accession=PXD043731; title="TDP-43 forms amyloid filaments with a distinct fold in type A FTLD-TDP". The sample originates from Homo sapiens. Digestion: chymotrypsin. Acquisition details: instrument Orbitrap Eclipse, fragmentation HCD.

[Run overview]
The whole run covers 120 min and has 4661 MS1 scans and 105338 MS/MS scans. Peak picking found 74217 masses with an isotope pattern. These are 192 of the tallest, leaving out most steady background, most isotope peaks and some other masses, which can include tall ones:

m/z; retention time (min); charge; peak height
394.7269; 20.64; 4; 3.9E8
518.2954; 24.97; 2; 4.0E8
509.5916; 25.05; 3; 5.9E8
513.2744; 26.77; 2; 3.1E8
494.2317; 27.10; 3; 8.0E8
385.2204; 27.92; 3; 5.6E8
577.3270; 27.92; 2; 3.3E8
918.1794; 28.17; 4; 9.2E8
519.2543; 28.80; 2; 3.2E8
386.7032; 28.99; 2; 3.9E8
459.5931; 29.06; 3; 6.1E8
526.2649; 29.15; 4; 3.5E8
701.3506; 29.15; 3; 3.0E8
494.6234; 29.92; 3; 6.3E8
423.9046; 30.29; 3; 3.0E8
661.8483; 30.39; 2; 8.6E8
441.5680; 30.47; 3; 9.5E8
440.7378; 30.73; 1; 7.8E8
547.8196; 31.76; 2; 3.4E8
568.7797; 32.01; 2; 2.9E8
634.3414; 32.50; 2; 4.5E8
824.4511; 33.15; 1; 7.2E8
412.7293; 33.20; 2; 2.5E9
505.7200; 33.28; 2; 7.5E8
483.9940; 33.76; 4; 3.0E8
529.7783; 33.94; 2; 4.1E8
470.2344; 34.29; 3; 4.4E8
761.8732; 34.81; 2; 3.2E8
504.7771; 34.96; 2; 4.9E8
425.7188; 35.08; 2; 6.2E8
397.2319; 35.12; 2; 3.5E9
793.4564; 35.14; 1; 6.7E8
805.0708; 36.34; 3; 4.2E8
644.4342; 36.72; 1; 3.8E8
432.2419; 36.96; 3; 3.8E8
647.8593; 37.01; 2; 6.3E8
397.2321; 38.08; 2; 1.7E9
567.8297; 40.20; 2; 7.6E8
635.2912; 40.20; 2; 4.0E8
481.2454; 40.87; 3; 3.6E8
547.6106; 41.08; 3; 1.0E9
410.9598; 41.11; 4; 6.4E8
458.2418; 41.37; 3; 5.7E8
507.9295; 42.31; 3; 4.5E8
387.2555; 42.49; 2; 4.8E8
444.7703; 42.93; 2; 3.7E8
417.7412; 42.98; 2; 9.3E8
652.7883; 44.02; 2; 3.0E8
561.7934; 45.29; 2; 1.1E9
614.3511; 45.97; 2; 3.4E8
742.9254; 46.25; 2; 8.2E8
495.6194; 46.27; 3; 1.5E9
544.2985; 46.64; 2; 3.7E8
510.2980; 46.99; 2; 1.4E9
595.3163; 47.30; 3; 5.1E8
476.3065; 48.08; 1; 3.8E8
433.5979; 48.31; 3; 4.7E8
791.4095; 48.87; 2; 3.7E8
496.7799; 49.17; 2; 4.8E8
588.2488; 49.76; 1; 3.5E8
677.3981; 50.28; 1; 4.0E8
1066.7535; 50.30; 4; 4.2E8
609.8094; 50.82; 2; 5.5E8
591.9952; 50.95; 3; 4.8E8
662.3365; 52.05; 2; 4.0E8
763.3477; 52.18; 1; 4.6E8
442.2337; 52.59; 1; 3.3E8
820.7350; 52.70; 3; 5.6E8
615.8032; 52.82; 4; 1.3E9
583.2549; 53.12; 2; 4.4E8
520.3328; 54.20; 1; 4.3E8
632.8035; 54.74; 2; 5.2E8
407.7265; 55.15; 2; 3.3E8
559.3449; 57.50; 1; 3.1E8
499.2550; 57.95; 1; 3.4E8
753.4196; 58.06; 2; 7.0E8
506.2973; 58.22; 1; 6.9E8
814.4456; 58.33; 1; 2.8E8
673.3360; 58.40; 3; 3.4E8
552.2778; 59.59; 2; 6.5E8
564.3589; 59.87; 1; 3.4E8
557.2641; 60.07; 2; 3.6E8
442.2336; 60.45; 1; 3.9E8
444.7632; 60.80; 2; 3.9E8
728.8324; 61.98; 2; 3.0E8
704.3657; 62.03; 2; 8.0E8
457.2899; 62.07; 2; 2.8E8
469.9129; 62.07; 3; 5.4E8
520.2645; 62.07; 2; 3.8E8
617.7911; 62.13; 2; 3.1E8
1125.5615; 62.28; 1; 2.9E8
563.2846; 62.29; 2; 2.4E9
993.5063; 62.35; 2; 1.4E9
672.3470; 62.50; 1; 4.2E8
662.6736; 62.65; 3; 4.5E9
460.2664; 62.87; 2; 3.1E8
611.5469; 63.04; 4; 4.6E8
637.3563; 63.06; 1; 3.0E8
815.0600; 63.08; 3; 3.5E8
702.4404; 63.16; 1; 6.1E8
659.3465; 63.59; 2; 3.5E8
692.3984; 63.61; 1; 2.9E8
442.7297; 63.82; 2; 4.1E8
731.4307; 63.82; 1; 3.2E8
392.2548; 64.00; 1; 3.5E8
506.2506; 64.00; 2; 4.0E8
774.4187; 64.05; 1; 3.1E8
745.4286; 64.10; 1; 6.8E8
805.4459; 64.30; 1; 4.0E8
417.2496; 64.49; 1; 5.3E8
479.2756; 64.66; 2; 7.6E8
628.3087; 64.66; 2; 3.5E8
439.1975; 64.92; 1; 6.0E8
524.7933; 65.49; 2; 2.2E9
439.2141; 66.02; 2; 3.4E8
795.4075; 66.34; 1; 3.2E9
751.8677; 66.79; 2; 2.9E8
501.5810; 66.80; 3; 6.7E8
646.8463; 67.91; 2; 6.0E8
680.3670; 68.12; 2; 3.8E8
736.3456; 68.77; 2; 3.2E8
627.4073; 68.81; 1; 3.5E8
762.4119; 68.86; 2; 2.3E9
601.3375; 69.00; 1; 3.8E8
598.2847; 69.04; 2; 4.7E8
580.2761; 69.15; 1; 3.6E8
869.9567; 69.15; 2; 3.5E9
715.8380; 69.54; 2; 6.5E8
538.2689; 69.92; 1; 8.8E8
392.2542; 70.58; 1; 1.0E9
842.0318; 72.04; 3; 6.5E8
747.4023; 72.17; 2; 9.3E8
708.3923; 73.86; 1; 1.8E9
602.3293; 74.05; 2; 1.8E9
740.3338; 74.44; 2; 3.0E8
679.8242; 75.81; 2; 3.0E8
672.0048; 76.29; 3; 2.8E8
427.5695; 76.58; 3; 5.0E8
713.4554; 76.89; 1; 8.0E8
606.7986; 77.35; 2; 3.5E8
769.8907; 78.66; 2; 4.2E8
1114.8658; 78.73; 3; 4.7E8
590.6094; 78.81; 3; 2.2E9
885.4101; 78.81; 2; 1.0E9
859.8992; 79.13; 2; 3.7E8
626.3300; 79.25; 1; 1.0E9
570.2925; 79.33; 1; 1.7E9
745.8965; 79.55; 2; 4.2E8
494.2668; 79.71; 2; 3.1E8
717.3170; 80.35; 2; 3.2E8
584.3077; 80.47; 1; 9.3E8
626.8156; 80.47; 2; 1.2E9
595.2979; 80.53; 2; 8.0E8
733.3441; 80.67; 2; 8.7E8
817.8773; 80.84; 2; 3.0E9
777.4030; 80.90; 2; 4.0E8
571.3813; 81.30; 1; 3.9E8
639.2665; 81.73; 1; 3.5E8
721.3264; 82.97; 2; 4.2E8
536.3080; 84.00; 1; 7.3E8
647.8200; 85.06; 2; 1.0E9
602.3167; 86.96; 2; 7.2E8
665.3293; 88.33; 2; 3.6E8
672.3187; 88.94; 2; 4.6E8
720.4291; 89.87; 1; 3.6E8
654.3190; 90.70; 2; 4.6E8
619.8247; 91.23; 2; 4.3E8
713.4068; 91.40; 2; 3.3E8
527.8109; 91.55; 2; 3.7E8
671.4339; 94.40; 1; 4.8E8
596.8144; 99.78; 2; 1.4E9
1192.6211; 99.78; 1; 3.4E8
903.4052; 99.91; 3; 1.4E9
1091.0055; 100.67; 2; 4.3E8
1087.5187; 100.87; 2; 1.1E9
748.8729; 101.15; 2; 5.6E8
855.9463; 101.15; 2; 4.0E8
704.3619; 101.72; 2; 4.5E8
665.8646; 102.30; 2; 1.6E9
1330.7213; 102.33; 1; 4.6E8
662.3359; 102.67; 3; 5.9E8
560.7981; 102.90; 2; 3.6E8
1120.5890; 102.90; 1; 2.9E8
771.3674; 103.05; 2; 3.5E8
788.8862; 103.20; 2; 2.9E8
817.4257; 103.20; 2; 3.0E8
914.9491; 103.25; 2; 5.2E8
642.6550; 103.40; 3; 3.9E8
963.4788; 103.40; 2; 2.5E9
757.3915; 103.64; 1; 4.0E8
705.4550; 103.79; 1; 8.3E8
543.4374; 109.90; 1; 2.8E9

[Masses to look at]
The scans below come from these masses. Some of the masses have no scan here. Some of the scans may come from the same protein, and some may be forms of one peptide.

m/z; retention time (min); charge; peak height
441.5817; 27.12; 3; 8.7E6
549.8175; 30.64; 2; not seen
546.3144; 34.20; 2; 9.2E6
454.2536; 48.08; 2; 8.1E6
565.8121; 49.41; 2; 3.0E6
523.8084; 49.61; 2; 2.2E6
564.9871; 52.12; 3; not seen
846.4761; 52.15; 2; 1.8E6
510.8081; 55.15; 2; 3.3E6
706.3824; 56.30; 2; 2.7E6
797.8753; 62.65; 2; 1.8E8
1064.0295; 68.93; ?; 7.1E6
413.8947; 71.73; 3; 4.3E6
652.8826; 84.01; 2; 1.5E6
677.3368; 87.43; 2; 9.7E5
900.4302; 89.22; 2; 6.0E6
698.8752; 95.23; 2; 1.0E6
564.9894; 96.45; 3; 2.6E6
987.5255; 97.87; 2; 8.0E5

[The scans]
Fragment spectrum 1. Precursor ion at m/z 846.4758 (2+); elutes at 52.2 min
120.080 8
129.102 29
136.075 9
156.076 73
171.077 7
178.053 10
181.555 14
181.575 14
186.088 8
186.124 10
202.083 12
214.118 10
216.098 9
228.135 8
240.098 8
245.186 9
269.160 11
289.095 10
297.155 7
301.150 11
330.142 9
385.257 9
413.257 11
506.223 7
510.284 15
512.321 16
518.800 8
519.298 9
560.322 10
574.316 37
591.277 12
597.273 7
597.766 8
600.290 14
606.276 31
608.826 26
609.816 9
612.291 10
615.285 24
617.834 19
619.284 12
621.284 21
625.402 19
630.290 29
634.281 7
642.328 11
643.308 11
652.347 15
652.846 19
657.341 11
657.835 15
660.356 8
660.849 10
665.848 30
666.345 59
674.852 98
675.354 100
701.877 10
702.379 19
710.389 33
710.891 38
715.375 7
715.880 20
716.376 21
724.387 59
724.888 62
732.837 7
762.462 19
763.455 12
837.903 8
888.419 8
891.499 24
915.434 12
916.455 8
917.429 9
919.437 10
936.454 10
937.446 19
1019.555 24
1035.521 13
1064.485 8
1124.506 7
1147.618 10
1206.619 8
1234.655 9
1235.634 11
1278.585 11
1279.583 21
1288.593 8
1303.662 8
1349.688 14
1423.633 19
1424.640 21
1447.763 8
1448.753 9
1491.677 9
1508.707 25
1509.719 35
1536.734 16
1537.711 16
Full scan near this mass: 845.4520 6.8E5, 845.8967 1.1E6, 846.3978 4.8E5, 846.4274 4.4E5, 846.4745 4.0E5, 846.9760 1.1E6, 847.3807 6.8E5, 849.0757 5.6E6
Assignments: 245.186: y2, 186.124: b2, 413.257: b4, 512.321: b5, 625.402: b6, 762.462: b7, 891.499: b8, 1019.555: b9, 510.284: b9²⁺, 1147.618: b10, 574.316: b10²⁺, 1234.655: b11, 617.834: b11²⁺, 674.852: b12²⁺, 1447.763: b13, 724.387: b13²⁺, 297.155: b3-NH3, 608.826: b11-H2O²⁺, 665.848: b12-H2O²⁺, 666.345: b12-NH3²⁺, 715.375: b13-H2O²⁺, 715.880: b13-NH3²⁺, 385.257: a4, 301.150: int(SNV), 330.142: int(QSN), 675.354: b12²⁺ isotope, 716.376: b13-NH3²⁺ isotope, 724.888: b13²⁺ isotope
Call: KGQVVLHEQQSNVIL (prob. 99%)

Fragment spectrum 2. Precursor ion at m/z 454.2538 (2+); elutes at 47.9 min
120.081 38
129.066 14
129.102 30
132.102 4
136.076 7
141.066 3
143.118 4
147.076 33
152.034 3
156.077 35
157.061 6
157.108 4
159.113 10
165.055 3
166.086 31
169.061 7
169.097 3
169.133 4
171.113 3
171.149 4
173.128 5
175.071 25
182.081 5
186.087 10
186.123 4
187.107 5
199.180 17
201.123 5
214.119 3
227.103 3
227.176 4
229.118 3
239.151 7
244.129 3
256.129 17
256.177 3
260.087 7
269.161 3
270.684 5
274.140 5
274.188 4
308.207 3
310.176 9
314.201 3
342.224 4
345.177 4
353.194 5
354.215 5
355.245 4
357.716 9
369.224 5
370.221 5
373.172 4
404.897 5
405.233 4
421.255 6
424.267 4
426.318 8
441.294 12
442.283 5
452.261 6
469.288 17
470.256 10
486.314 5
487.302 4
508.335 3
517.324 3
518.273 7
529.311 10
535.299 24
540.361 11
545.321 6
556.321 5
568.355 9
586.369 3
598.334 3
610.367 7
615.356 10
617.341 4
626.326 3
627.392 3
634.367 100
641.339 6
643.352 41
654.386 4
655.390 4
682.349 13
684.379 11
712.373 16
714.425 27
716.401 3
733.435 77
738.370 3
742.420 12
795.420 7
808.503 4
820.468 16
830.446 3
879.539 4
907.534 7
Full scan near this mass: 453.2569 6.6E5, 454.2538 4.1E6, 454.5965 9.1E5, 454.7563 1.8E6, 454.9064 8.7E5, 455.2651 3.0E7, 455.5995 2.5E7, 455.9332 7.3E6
Assignments: 166.086: y1, 535.299: y4, 634.367: y5, 733.435: y6, 820.468: y7, 175.071: b2, 274.140: b3, 529.311: b5, 643.352: b6, 742.420: b7, 518.273: y4-NH3, 617.341: y5-NH3, 157.061: b2-H2O, 256.129: b3-H2O, 626.326: b6-NH3, 147.076: a2, 615.356: a6, 714.425: a7, 159.113: int(SV-CO), 169.097: int(SV-H2O), 186.123: int(NV-CO), 187.107: int(SV), 214.119: int(NV), 256.177: int(VR), 355.245: int(VVR), 370.221: int(VRN), 469.288: int(VVRN), 120.081: imm. F
Call: SSVVRNVF (prob. 99%)

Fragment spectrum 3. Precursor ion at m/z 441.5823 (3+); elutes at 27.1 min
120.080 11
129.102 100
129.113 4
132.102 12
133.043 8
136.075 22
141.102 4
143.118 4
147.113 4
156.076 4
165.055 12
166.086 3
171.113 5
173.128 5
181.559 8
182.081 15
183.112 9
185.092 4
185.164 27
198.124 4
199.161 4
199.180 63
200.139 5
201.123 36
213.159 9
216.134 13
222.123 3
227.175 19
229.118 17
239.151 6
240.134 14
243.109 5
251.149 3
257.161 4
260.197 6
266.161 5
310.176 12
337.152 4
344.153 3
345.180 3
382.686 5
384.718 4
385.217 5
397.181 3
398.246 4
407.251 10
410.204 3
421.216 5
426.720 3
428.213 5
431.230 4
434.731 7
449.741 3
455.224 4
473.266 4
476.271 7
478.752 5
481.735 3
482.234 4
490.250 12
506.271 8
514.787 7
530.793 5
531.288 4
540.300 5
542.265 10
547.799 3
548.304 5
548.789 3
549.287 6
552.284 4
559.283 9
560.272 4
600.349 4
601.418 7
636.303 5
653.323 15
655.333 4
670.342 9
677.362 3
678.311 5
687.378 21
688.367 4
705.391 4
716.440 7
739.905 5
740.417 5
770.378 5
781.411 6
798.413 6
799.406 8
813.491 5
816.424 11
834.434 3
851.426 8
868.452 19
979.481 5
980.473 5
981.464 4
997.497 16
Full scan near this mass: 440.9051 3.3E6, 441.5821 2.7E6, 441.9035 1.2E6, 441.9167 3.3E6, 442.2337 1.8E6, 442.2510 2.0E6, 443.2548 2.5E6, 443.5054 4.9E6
Assignments: 182.081: y1, 310.176: y2, 552.284: y4, 653.323: y5, 781.411: y6, 868.452: y7, 434.731: y7²⁺, 997.497: y8, 548.789: y9²⁺, 227.175: b2, 421.216: y3-NH3, 636.303: y5-NH3, 851.426: y7-NH3, 979.481: y8-H2O, 980.473: y8-NH3, 490.250: y8-H2O²⁺, 199.180: a2, 345.180: int(ESK), 136.075: imm. Y
Call: LLVESKTNQKY (prob. 99%)

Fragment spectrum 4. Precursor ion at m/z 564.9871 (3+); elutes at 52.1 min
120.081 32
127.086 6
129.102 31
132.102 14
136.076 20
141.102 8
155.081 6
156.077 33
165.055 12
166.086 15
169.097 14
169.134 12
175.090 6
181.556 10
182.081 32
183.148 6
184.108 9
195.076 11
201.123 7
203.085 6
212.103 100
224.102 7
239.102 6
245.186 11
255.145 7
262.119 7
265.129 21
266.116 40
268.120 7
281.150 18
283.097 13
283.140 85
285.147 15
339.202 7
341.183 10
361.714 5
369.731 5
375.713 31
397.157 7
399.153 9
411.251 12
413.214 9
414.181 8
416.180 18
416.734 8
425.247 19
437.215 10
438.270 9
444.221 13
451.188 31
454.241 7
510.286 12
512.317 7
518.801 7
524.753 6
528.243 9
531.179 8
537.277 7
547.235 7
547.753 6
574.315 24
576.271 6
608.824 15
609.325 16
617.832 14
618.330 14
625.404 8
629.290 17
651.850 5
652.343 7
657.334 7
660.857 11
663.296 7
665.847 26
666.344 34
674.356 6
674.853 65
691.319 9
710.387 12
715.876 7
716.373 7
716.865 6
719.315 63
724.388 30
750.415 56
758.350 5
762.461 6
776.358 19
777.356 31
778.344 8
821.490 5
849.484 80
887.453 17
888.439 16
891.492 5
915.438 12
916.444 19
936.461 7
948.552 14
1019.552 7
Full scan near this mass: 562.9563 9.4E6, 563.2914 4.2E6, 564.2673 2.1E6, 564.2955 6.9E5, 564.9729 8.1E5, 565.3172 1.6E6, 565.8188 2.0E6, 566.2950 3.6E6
Assignments: 132.102: y1, 245.186: y2, 512.317: b5, 625.404: b6, 762.461: b7, 1019.552: b9, 510.286: b9²⁺, 574.315: b10²⁺, 617.832: b11²⁺, 674.853: b12²⁺, 724.388: b13²⁺, 169.097: b2-NH3, 608.824: b11-H2O²⁺, 609.325: b11-NH3²⁺, 665.847: b12-H2O²⁺, 666.344: b12-NH3²⁺, 715.876: b13-NH3²⁺, 618.330: b11²⁺ isotope, 716.373: b13-NH3²⁺ isotope
Call: KGQVVLHEQQSNVIL as its M+1 isotope (prob. 99%)

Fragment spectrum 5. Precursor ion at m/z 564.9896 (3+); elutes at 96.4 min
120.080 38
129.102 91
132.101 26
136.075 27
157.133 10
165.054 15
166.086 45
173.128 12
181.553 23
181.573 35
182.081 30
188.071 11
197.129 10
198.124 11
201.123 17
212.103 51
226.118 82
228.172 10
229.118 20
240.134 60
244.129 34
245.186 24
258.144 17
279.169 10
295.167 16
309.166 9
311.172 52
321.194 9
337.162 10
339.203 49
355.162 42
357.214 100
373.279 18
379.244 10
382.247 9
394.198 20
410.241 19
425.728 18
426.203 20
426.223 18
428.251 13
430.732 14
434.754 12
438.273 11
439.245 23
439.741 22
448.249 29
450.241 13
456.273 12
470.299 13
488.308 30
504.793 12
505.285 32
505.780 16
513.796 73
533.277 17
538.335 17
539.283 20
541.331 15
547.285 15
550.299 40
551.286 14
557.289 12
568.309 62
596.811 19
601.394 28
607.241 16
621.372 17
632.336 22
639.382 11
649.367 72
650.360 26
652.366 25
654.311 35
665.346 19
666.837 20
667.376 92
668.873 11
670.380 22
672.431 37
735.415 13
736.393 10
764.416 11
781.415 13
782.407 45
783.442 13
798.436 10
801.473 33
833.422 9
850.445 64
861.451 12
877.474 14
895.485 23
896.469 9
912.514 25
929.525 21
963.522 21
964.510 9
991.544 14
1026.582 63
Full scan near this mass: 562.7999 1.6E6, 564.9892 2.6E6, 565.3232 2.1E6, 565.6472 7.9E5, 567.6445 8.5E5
Assignments: 132.101: y1, 245.186: y2, 373.279: y3, 488.308: y4, 601.394: y5, 672.431: y6, 801.473: y7, 929.525: y8, 1026.582: y9, 513.796: y9²⁺, 668.873: y12²⁺, 258.144: b2, 357.214: b3, 568.309: b5, 667.376: b6, 470.299: y4-H2O, 912.514: y8-NH3, 504.793: y9-H2O²⁺, 505.285: y9-NH3²⁺, 240.134: b2-H2O, 339.203: b3-H2O, 550.299: b5-H2O, 551.286: b5-NH3, 649.367: b6-H2O, 650.360: b6-NH3, 639.382: a6, 311.172: int(VPN), 355.162: int(PQE), 410.241: int(VPNV), 428.251: int(ALDK), 539.283: int(PQEAL), 654.311: int(PQEALD)
Call: EKVPNVPQEALDKLL (prob. 99%)

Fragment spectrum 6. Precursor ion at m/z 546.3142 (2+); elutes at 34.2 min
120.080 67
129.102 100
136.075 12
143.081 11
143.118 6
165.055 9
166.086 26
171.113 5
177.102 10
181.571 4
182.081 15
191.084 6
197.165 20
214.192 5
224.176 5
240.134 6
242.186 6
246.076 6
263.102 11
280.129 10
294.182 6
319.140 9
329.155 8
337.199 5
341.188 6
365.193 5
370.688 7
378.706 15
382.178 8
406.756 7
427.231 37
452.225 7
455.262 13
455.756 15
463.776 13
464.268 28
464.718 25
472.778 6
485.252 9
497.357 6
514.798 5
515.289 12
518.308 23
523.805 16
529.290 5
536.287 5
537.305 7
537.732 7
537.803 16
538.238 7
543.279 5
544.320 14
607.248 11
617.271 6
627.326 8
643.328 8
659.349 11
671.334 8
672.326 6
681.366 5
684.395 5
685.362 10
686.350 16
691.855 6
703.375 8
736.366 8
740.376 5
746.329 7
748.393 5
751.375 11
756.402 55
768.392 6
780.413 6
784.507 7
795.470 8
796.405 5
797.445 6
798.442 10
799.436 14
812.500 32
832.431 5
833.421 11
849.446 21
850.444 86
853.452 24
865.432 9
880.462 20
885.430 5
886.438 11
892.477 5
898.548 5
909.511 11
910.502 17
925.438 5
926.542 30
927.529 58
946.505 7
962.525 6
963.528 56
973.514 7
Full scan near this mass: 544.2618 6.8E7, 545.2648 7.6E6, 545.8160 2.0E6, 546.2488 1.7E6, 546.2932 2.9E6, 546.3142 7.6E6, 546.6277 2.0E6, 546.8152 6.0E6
Assignments: 166.086: y1, 280.129: y2, 751.375: y6, 850.444: y7, 963.528: y8, 242.186: b2, 497.357: b4, 812.500: b7, 406.756: b7²⁺, 926.542: b8, 463.776: b8²⁺, 263.102: y2-NH3, 832.431: y7-H2O, 833.421: y7-NH3, 946.505: y8-NH3, 224.176: b2-H2O, 795.470: b7-NH3, 909.511: b8-NH3, 455.262: b8-NH3²⁺, 214.192: a2, 784.507: a7, 898.548: a8, 537.305: precursor-H2O²⁺, 537.803: precursor-NH3²⁺, 120.080: imm. F
Call: KIVRVSENF (prob. 99%)

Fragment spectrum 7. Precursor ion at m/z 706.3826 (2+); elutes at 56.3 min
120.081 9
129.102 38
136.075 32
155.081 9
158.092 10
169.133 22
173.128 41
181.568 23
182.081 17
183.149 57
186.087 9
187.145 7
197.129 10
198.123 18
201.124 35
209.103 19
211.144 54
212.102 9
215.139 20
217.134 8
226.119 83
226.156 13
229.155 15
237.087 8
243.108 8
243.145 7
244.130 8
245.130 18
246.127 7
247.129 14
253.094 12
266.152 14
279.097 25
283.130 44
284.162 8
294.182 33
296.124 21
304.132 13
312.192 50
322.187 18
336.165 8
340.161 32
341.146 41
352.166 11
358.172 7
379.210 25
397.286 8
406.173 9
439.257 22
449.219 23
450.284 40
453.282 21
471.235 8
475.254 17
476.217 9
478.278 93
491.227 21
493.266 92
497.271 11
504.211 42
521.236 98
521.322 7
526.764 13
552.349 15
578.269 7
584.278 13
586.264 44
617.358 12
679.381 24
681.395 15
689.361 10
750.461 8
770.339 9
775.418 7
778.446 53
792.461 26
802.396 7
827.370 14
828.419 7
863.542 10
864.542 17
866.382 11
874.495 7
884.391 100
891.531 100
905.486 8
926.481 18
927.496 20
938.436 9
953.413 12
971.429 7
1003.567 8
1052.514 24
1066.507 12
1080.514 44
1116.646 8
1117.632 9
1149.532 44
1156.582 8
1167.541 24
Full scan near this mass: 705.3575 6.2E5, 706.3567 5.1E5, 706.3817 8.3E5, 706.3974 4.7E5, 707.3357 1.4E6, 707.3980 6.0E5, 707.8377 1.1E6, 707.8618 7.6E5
Assignments: 182.081: y1, 296.124: y2, 521.236: y4, 211.144: b2, 453.282: b4, 679.381: b6, 792.461: b7, 891.531: b8, 1116.646: b10, 279.097: y2-NH3, 406.173: y3-H2O, 504.211: y4-NH3, 183.149: a2, 340.161: int(PQN), 341.146: int(NPE), 439.257: int(PELV), 136.075: imm. Y
Call: IPKNPELVPQNY (prob. 99%)

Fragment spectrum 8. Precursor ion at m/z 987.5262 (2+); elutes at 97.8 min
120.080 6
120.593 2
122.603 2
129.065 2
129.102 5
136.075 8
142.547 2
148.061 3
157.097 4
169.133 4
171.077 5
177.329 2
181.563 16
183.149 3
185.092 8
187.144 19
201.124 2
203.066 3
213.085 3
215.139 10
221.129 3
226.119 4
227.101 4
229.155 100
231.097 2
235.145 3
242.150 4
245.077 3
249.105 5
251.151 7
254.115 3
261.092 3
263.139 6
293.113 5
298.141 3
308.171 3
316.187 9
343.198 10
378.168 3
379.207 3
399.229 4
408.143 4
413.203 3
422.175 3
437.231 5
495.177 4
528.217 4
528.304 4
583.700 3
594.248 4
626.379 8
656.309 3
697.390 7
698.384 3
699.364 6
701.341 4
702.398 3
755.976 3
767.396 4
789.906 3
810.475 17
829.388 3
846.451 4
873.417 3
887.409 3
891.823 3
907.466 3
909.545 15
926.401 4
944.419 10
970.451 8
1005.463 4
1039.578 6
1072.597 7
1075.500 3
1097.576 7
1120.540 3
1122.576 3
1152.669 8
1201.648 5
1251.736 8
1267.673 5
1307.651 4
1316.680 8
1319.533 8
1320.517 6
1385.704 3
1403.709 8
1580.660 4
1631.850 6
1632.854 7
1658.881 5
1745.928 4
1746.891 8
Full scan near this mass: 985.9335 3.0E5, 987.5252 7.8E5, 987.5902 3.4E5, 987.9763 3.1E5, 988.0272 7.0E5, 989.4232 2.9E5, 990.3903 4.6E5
Assignments: 229.155: y2, 316.187: y3, 1631.850: y15, 215.139: b2, 343.198: b3, 1039.578: b10, 1152.669: b11, 1251.736: b12, 626.379: b12²⁺, 1658.881: b15, 1745.928: b16, 413.203: y4-H2O, 187.144: a2, 408.143: int(YED), 136.075: imm. Y, 1632.854: y15 isotope
Call: TLQPSVKDGLIVYEDSPL (prob. 90%)

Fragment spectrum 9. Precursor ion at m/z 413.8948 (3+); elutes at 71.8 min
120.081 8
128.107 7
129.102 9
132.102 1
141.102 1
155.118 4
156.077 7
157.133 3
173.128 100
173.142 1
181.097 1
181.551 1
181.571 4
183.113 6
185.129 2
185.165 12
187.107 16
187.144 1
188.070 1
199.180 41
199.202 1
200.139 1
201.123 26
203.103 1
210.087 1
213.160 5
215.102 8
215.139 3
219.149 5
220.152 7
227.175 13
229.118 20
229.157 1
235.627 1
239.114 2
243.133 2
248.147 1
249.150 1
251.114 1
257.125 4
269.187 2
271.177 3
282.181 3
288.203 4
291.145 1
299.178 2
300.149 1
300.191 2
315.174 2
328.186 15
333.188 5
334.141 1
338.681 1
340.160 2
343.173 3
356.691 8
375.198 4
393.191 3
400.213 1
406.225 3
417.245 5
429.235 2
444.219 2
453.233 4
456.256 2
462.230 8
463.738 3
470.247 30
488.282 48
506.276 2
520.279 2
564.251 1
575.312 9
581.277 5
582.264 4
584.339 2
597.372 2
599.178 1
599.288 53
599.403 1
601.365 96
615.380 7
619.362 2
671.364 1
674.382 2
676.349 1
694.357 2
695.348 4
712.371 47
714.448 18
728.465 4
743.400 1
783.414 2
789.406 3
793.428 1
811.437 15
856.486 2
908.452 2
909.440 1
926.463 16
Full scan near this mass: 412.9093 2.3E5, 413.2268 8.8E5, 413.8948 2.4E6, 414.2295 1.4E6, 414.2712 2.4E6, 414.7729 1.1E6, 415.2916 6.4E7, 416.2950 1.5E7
Assignments: 156.077: y1, 257.125: y2, 470.247: y4, 235.627: y4²⁺, 599.288: y5, 300.149: y5²⁺, 712.371: y6, 356.691: y6²⁺, 811.437: y7, 406.225: y7²⁺, 926.463: y8, 463.738: y8²⁺, 520.279: y9²⁺, 201.123: b2, 429.235: b4, 239.114: y2-H2O, 581.277: y5-H2O, 582.264: y5-NH3, 291.145: y5-H2O²⁺, 694.357: y6-H2O, 695.348: y6-NH3, 793.428: y7-H2O, 908.452: y8-H2O, 909.440: y8-NH3, 183.113: b2-H2O, 173.128: a2, 185.165: int(VL-CO), 187.107: int(DV-CO), 213.160: int(VL), 215.102: int(DV), 215.139: int(LE-CO), 229.118: int(LD), 243.133: int(LE), 328.186: int(VLD), 343.173: int(EGR), 444.219: int(EGRT), 456.256: int(LEGR)
Call: TVLDVLEGRTH (prob. 99%)

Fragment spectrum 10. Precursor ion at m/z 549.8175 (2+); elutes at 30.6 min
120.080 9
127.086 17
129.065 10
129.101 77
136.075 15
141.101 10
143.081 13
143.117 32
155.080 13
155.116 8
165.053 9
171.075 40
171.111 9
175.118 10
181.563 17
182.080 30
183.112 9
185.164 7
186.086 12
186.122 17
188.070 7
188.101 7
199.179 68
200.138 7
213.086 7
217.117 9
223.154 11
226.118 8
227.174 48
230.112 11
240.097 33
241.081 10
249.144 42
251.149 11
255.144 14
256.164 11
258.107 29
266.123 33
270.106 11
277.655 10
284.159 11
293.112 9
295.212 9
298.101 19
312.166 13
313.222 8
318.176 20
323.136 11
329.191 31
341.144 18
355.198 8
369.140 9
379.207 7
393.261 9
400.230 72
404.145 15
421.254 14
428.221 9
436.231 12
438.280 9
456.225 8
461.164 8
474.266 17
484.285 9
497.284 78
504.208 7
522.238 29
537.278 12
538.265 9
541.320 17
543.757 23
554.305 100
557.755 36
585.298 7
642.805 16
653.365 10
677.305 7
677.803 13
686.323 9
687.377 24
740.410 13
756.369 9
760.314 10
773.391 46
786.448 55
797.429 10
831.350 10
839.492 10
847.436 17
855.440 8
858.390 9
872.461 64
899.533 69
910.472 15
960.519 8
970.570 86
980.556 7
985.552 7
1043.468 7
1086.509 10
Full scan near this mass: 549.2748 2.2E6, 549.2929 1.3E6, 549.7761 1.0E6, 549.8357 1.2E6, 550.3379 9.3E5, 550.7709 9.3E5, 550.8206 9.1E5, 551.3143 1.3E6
Assignments: 318.176: y3, 474.266: y5, 773.391: y8, 872.461: y9, 985.552: y10, 227.174: b2, 585.298: y6-NH3, 756.369: y8-NH3, 855.440: y9-NH3, 428.221: y9-NH3²⁺, 199.179: a2
Call: LLVGNQGVGKN (prob. 95%)

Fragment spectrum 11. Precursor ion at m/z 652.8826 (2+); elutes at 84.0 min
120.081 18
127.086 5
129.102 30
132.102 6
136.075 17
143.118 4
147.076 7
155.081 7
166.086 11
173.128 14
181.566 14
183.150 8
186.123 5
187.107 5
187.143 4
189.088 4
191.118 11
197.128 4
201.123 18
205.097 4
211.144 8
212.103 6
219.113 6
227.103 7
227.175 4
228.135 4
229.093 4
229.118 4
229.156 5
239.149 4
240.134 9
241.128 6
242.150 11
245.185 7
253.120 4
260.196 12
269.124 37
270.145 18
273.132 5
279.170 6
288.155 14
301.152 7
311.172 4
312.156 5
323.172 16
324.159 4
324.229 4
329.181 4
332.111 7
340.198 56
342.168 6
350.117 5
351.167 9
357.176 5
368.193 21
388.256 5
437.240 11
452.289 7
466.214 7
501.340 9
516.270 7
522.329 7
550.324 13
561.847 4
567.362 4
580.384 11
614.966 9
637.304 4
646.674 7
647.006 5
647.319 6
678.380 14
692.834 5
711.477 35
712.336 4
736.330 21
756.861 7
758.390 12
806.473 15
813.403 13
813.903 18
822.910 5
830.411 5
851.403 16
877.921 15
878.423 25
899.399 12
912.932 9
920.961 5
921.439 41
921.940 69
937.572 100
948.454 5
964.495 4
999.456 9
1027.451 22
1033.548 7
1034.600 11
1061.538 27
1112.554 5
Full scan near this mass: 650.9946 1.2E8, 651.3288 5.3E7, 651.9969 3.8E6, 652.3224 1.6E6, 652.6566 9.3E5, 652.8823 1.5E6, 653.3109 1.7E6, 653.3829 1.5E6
Assignments: 132.102: y1, 260.196: y2, 388.256: y3, 501.340: y4, 711.477: y6, 937.572: y8, 155.081: b2, 269.124: b3, 368.193: b4, 351.167: b4-NH3, 127.086: a2, 241.128: a3, 340.198: a4, 311.172: int(PNV), 324.229: int(PIL), 437.240: int(PEPI), 452.289: int(PILQ), 550.324: int(PEPIL), 580.384: int(PILQK), 678.380: int(PEPILQ)
Call: GPNVPEPILQKL (prob. 99%)

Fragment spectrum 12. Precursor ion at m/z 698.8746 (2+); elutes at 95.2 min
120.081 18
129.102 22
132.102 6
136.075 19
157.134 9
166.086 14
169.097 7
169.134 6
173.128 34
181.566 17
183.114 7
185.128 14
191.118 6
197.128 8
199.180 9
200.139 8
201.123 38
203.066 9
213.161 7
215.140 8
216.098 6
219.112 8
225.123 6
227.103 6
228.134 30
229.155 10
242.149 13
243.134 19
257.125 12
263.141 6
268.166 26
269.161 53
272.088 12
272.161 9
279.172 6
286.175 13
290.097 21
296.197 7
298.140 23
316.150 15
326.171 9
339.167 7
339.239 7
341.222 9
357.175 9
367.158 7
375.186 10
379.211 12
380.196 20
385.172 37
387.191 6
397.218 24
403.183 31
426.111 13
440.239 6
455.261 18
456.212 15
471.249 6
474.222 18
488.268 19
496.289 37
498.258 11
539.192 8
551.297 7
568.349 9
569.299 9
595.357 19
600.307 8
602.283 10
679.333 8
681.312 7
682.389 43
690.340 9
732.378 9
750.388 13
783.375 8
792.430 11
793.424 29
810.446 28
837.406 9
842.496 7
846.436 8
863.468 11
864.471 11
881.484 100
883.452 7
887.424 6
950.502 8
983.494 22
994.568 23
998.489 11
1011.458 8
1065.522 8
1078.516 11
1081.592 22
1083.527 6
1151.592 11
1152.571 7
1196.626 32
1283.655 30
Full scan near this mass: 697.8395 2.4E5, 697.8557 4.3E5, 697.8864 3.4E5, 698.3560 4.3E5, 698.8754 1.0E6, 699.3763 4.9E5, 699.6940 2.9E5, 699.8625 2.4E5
Assignments: 132.102: y1, 269.161: y2, 397.218: y3, 496.289: y4, 595.357: y5, 682.389: y6, 810.446: y7, 881.484: y8, 994.568: y9, 1081.592: y10, 1196.626: y11, 1283.655: y12, 201.123: b2, 316.150: b3, 403.183: b4, 379.211: y3-H2O, 380.196: y3-NH3, 792.430: y7-H2O, 793.424: y7-NH3, 863.468: y8-H2O, 183.114: b2-H2O, 298.140: b3-H2O, 385.172: b4-H2O, 498.258: b5-H2O, 883.452: b9-H2O, 173.128: a2, 375.186: a4, 157.134: int(LA-CO), 185.128: int(LA), 200.139: int(VQ-CO), 203.066: int(SD), 216.098: int(QS), 228.134: int(VQ), 268.166: int(SVV-H2O), 272.088: int(SDS-H2O), 272.161: int(SLA), 286.175: int(SVV), 290.097: int(SDS), 864.471: y8-H2O isotope
Call: ISDSLAQSVVQHL (prob. 99%)

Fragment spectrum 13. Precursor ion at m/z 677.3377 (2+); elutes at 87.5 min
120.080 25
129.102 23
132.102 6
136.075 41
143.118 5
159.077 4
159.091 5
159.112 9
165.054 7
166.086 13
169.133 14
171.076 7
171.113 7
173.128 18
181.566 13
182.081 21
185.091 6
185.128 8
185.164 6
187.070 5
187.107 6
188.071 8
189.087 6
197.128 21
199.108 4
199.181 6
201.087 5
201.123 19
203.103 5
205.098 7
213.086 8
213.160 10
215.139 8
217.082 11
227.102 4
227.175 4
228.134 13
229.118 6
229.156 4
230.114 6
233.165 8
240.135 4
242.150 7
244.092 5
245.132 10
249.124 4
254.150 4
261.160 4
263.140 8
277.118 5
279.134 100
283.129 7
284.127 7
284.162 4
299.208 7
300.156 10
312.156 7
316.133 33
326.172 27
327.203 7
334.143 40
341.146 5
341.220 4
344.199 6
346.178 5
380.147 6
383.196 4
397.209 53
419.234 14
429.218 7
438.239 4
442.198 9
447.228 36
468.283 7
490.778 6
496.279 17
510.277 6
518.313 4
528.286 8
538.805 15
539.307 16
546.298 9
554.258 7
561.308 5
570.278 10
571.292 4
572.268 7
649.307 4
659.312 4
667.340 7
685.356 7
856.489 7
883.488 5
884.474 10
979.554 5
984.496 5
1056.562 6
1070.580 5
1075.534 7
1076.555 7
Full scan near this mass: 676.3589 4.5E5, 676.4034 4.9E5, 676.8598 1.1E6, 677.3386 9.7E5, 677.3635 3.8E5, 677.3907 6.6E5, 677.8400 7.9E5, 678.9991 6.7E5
Assignments: 182.081: y1, 279.134: y2, 442.198: y3, 201.123: b2, 572.268: b6, 685.356: b7, 1075.534: b10, 254.150: b3-H2O, 554.258: b6-H2O, 667.340: b7-H2O, 173.128: a2, 300.156: int(LAD), 341.220: int(IIN), 136.075: imm. Y
Call: SLADQGIINYPY (prob. 99%)

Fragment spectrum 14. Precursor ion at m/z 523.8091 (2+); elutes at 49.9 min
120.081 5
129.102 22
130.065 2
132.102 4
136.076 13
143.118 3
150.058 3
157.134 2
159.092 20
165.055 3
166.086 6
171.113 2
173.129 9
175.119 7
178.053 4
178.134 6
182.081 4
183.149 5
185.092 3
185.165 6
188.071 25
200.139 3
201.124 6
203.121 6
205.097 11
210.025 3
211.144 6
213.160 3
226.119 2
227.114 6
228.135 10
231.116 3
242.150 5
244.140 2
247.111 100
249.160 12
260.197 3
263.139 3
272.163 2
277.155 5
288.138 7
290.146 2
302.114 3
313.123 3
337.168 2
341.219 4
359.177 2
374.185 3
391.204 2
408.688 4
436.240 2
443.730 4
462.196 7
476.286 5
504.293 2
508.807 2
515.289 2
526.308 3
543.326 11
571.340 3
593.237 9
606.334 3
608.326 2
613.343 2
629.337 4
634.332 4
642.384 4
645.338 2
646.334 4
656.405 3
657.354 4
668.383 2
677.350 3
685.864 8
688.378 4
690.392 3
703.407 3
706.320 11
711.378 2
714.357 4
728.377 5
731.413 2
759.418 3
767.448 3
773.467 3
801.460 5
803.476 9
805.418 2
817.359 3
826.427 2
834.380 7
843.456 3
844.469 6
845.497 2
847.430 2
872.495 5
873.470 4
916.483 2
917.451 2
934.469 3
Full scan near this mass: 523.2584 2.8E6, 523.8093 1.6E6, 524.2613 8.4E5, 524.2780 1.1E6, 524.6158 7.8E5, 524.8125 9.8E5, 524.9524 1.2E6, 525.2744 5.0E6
Assignments: 175.119: y1, 543.326: y5, 272.163: y5²⁺, 656.405: y6, 803.476: y7, 244.140: b2, 391.204: b3, 504.293: b4, 688.378: b6, 801.460: b7, 872.495: b8, 526.308: y5-NH3, 227.114: b2-NH3, 374.185: b3-NH3, 773.467: a7, 515.289: precursor-NH3²⁺, 120.081: imm. F
Call: SRFLPSLAR (prob. 90%)

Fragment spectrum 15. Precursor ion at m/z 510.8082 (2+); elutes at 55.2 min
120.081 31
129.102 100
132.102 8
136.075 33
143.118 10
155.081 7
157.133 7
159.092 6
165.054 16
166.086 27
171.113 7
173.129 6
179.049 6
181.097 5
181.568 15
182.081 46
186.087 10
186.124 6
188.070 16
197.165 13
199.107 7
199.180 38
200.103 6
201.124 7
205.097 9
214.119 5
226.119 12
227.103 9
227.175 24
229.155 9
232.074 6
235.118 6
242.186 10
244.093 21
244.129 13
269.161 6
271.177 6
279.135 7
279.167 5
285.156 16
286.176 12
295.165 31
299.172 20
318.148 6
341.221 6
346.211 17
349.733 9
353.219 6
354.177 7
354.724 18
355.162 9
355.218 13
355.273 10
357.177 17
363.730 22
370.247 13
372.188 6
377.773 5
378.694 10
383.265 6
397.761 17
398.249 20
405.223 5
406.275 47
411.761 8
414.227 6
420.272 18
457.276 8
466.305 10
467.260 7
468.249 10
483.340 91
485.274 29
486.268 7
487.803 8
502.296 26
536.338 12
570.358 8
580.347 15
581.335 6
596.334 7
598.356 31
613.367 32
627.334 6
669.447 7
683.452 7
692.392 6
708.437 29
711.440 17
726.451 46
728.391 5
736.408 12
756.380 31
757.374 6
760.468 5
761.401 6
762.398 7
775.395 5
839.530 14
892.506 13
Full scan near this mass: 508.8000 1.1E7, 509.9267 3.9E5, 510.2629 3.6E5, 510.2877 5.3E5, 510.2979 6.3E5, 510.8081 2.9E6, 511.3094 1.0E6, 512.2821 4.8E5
Assignments: 182.081: y1, 295.165: y2, 892.506: y7, 244.129: b2, 372.188: b3, 485.274: b4, 613.367: b5, 726.451: b6, 363.730: b6²⁺, 839.530: b7, 420.272: b7²⁺, 760.468: y6-NH3, 226.119: b2-H2O, 227.103: b2-NH3, 354.177: b3-H2O, 355.162: b3-NH3, 467.260: b4-H2O, 468.249: b4-NH3, 708.437: b6-H2O, 354.724: b6-H2O²⁺, 355.218: b6-NH3²⁺, 411.761: b7-NH3²⁺, 457.276: a4, 502.296: precursor-NH3²⁺, 355.273: int(LKL), 357.177: int(DQL), 370.247: int(QLK), 136.075: imm. Y
Call: KDQLKLLY (prob. 99%)

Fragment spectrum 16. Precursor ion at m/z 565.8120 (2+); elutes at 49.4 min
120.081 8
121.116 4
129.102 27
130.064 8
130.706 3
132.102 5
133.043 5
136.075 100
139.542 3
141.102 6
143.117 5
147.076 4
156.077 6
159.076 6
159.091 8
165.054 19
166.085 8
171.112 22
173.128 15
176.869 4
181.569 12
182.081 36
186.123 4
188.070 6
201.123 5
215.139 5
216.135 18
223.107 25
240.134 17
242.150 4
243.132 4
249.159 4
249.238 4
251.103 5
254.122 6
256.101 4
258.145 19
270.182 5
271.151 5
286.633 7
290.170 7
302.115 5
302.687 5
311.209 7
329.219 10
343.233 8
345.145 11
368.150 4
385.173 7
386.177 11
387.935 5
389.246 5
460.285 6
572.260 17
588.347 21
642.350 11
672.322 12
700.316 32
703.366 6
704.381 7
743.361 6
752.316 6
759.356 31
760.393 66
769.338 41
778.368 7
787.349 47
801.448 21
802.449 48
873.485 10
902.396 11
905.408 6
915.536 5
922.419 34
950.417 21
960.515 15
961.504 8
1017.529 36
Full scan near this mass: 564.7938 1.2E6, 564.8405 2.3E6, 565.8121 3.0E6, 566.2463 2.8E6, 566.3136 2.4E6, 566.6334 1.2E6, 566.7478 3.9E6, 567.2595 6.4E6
Assignments: 132.102: y1, 389.246: y3, 460.285: y4, 588.347: y5, 703.366: y6, 760.393: y7, 873.485: y8, 960.515: y9, 1017.529: y10, 171.112: b2, 258.145: b3, 743.361: y7-NH3, 240.134: b3-H2O, 143.117: a2
Call: IGSLGDQATRL (prob. 99%)

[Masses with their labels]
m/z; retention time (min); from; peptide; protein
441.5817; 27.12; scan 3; LLVESKTNQKY; VWA8
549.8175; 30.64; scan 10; LLVGNQGVGKN; VWA8
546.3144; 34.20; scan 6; KIVRVSENF; VWA8
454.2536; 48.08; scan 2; SSVVRNVF; VWA8
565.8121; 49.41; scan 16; IGSLGDQATRL; VWA8
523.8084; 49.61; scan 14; SRFLPSLAR; VWA8
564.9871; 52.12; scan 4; KGQVVLHEQQSNVIL as its M+1 isotope; VWA8
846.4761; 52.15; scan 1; KGQVVLHEQQSNVIL; VWA8
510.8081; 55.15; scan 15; KDQLKLLY; VWA8
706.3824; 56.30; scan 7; IPKNPELVPQNY; VWA8
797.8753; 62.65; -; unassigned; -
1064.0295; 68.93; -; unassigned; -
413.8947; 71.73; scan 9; TVLDVLEGRTH; VWA8
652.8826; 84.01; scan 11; GPNVPEPILQKL; VWA8
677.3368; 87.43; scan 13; SLADQGIINYPY; VWA8
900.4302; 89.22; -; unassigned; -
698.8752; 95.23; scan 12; ISDSLAQSVVQHL; VWA8
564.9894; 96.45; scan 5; EKVPNVPQEALDKLL; VWA8
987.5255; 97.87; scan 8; TLQPSVKDGLIVYEDSPL; VWA8

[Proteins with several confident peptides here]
- Scans 1, 2, 3, 4, 5, 6, 7, 8, 9, 10, 11, 12, 13, 14, 15 and 16: 15 peptides of von Willebrand factor A domain-containing protein 8 (VWA8, A3KMH1). These scans cover residues 69-93, 228-236, 272-279, 622-636, 687-695, 778-788, 817-834, 944-955, 964-975, 996-1003, 1179-1193, 1251-1261, 1281-1291 and 1861-1871 of its 1905 residues.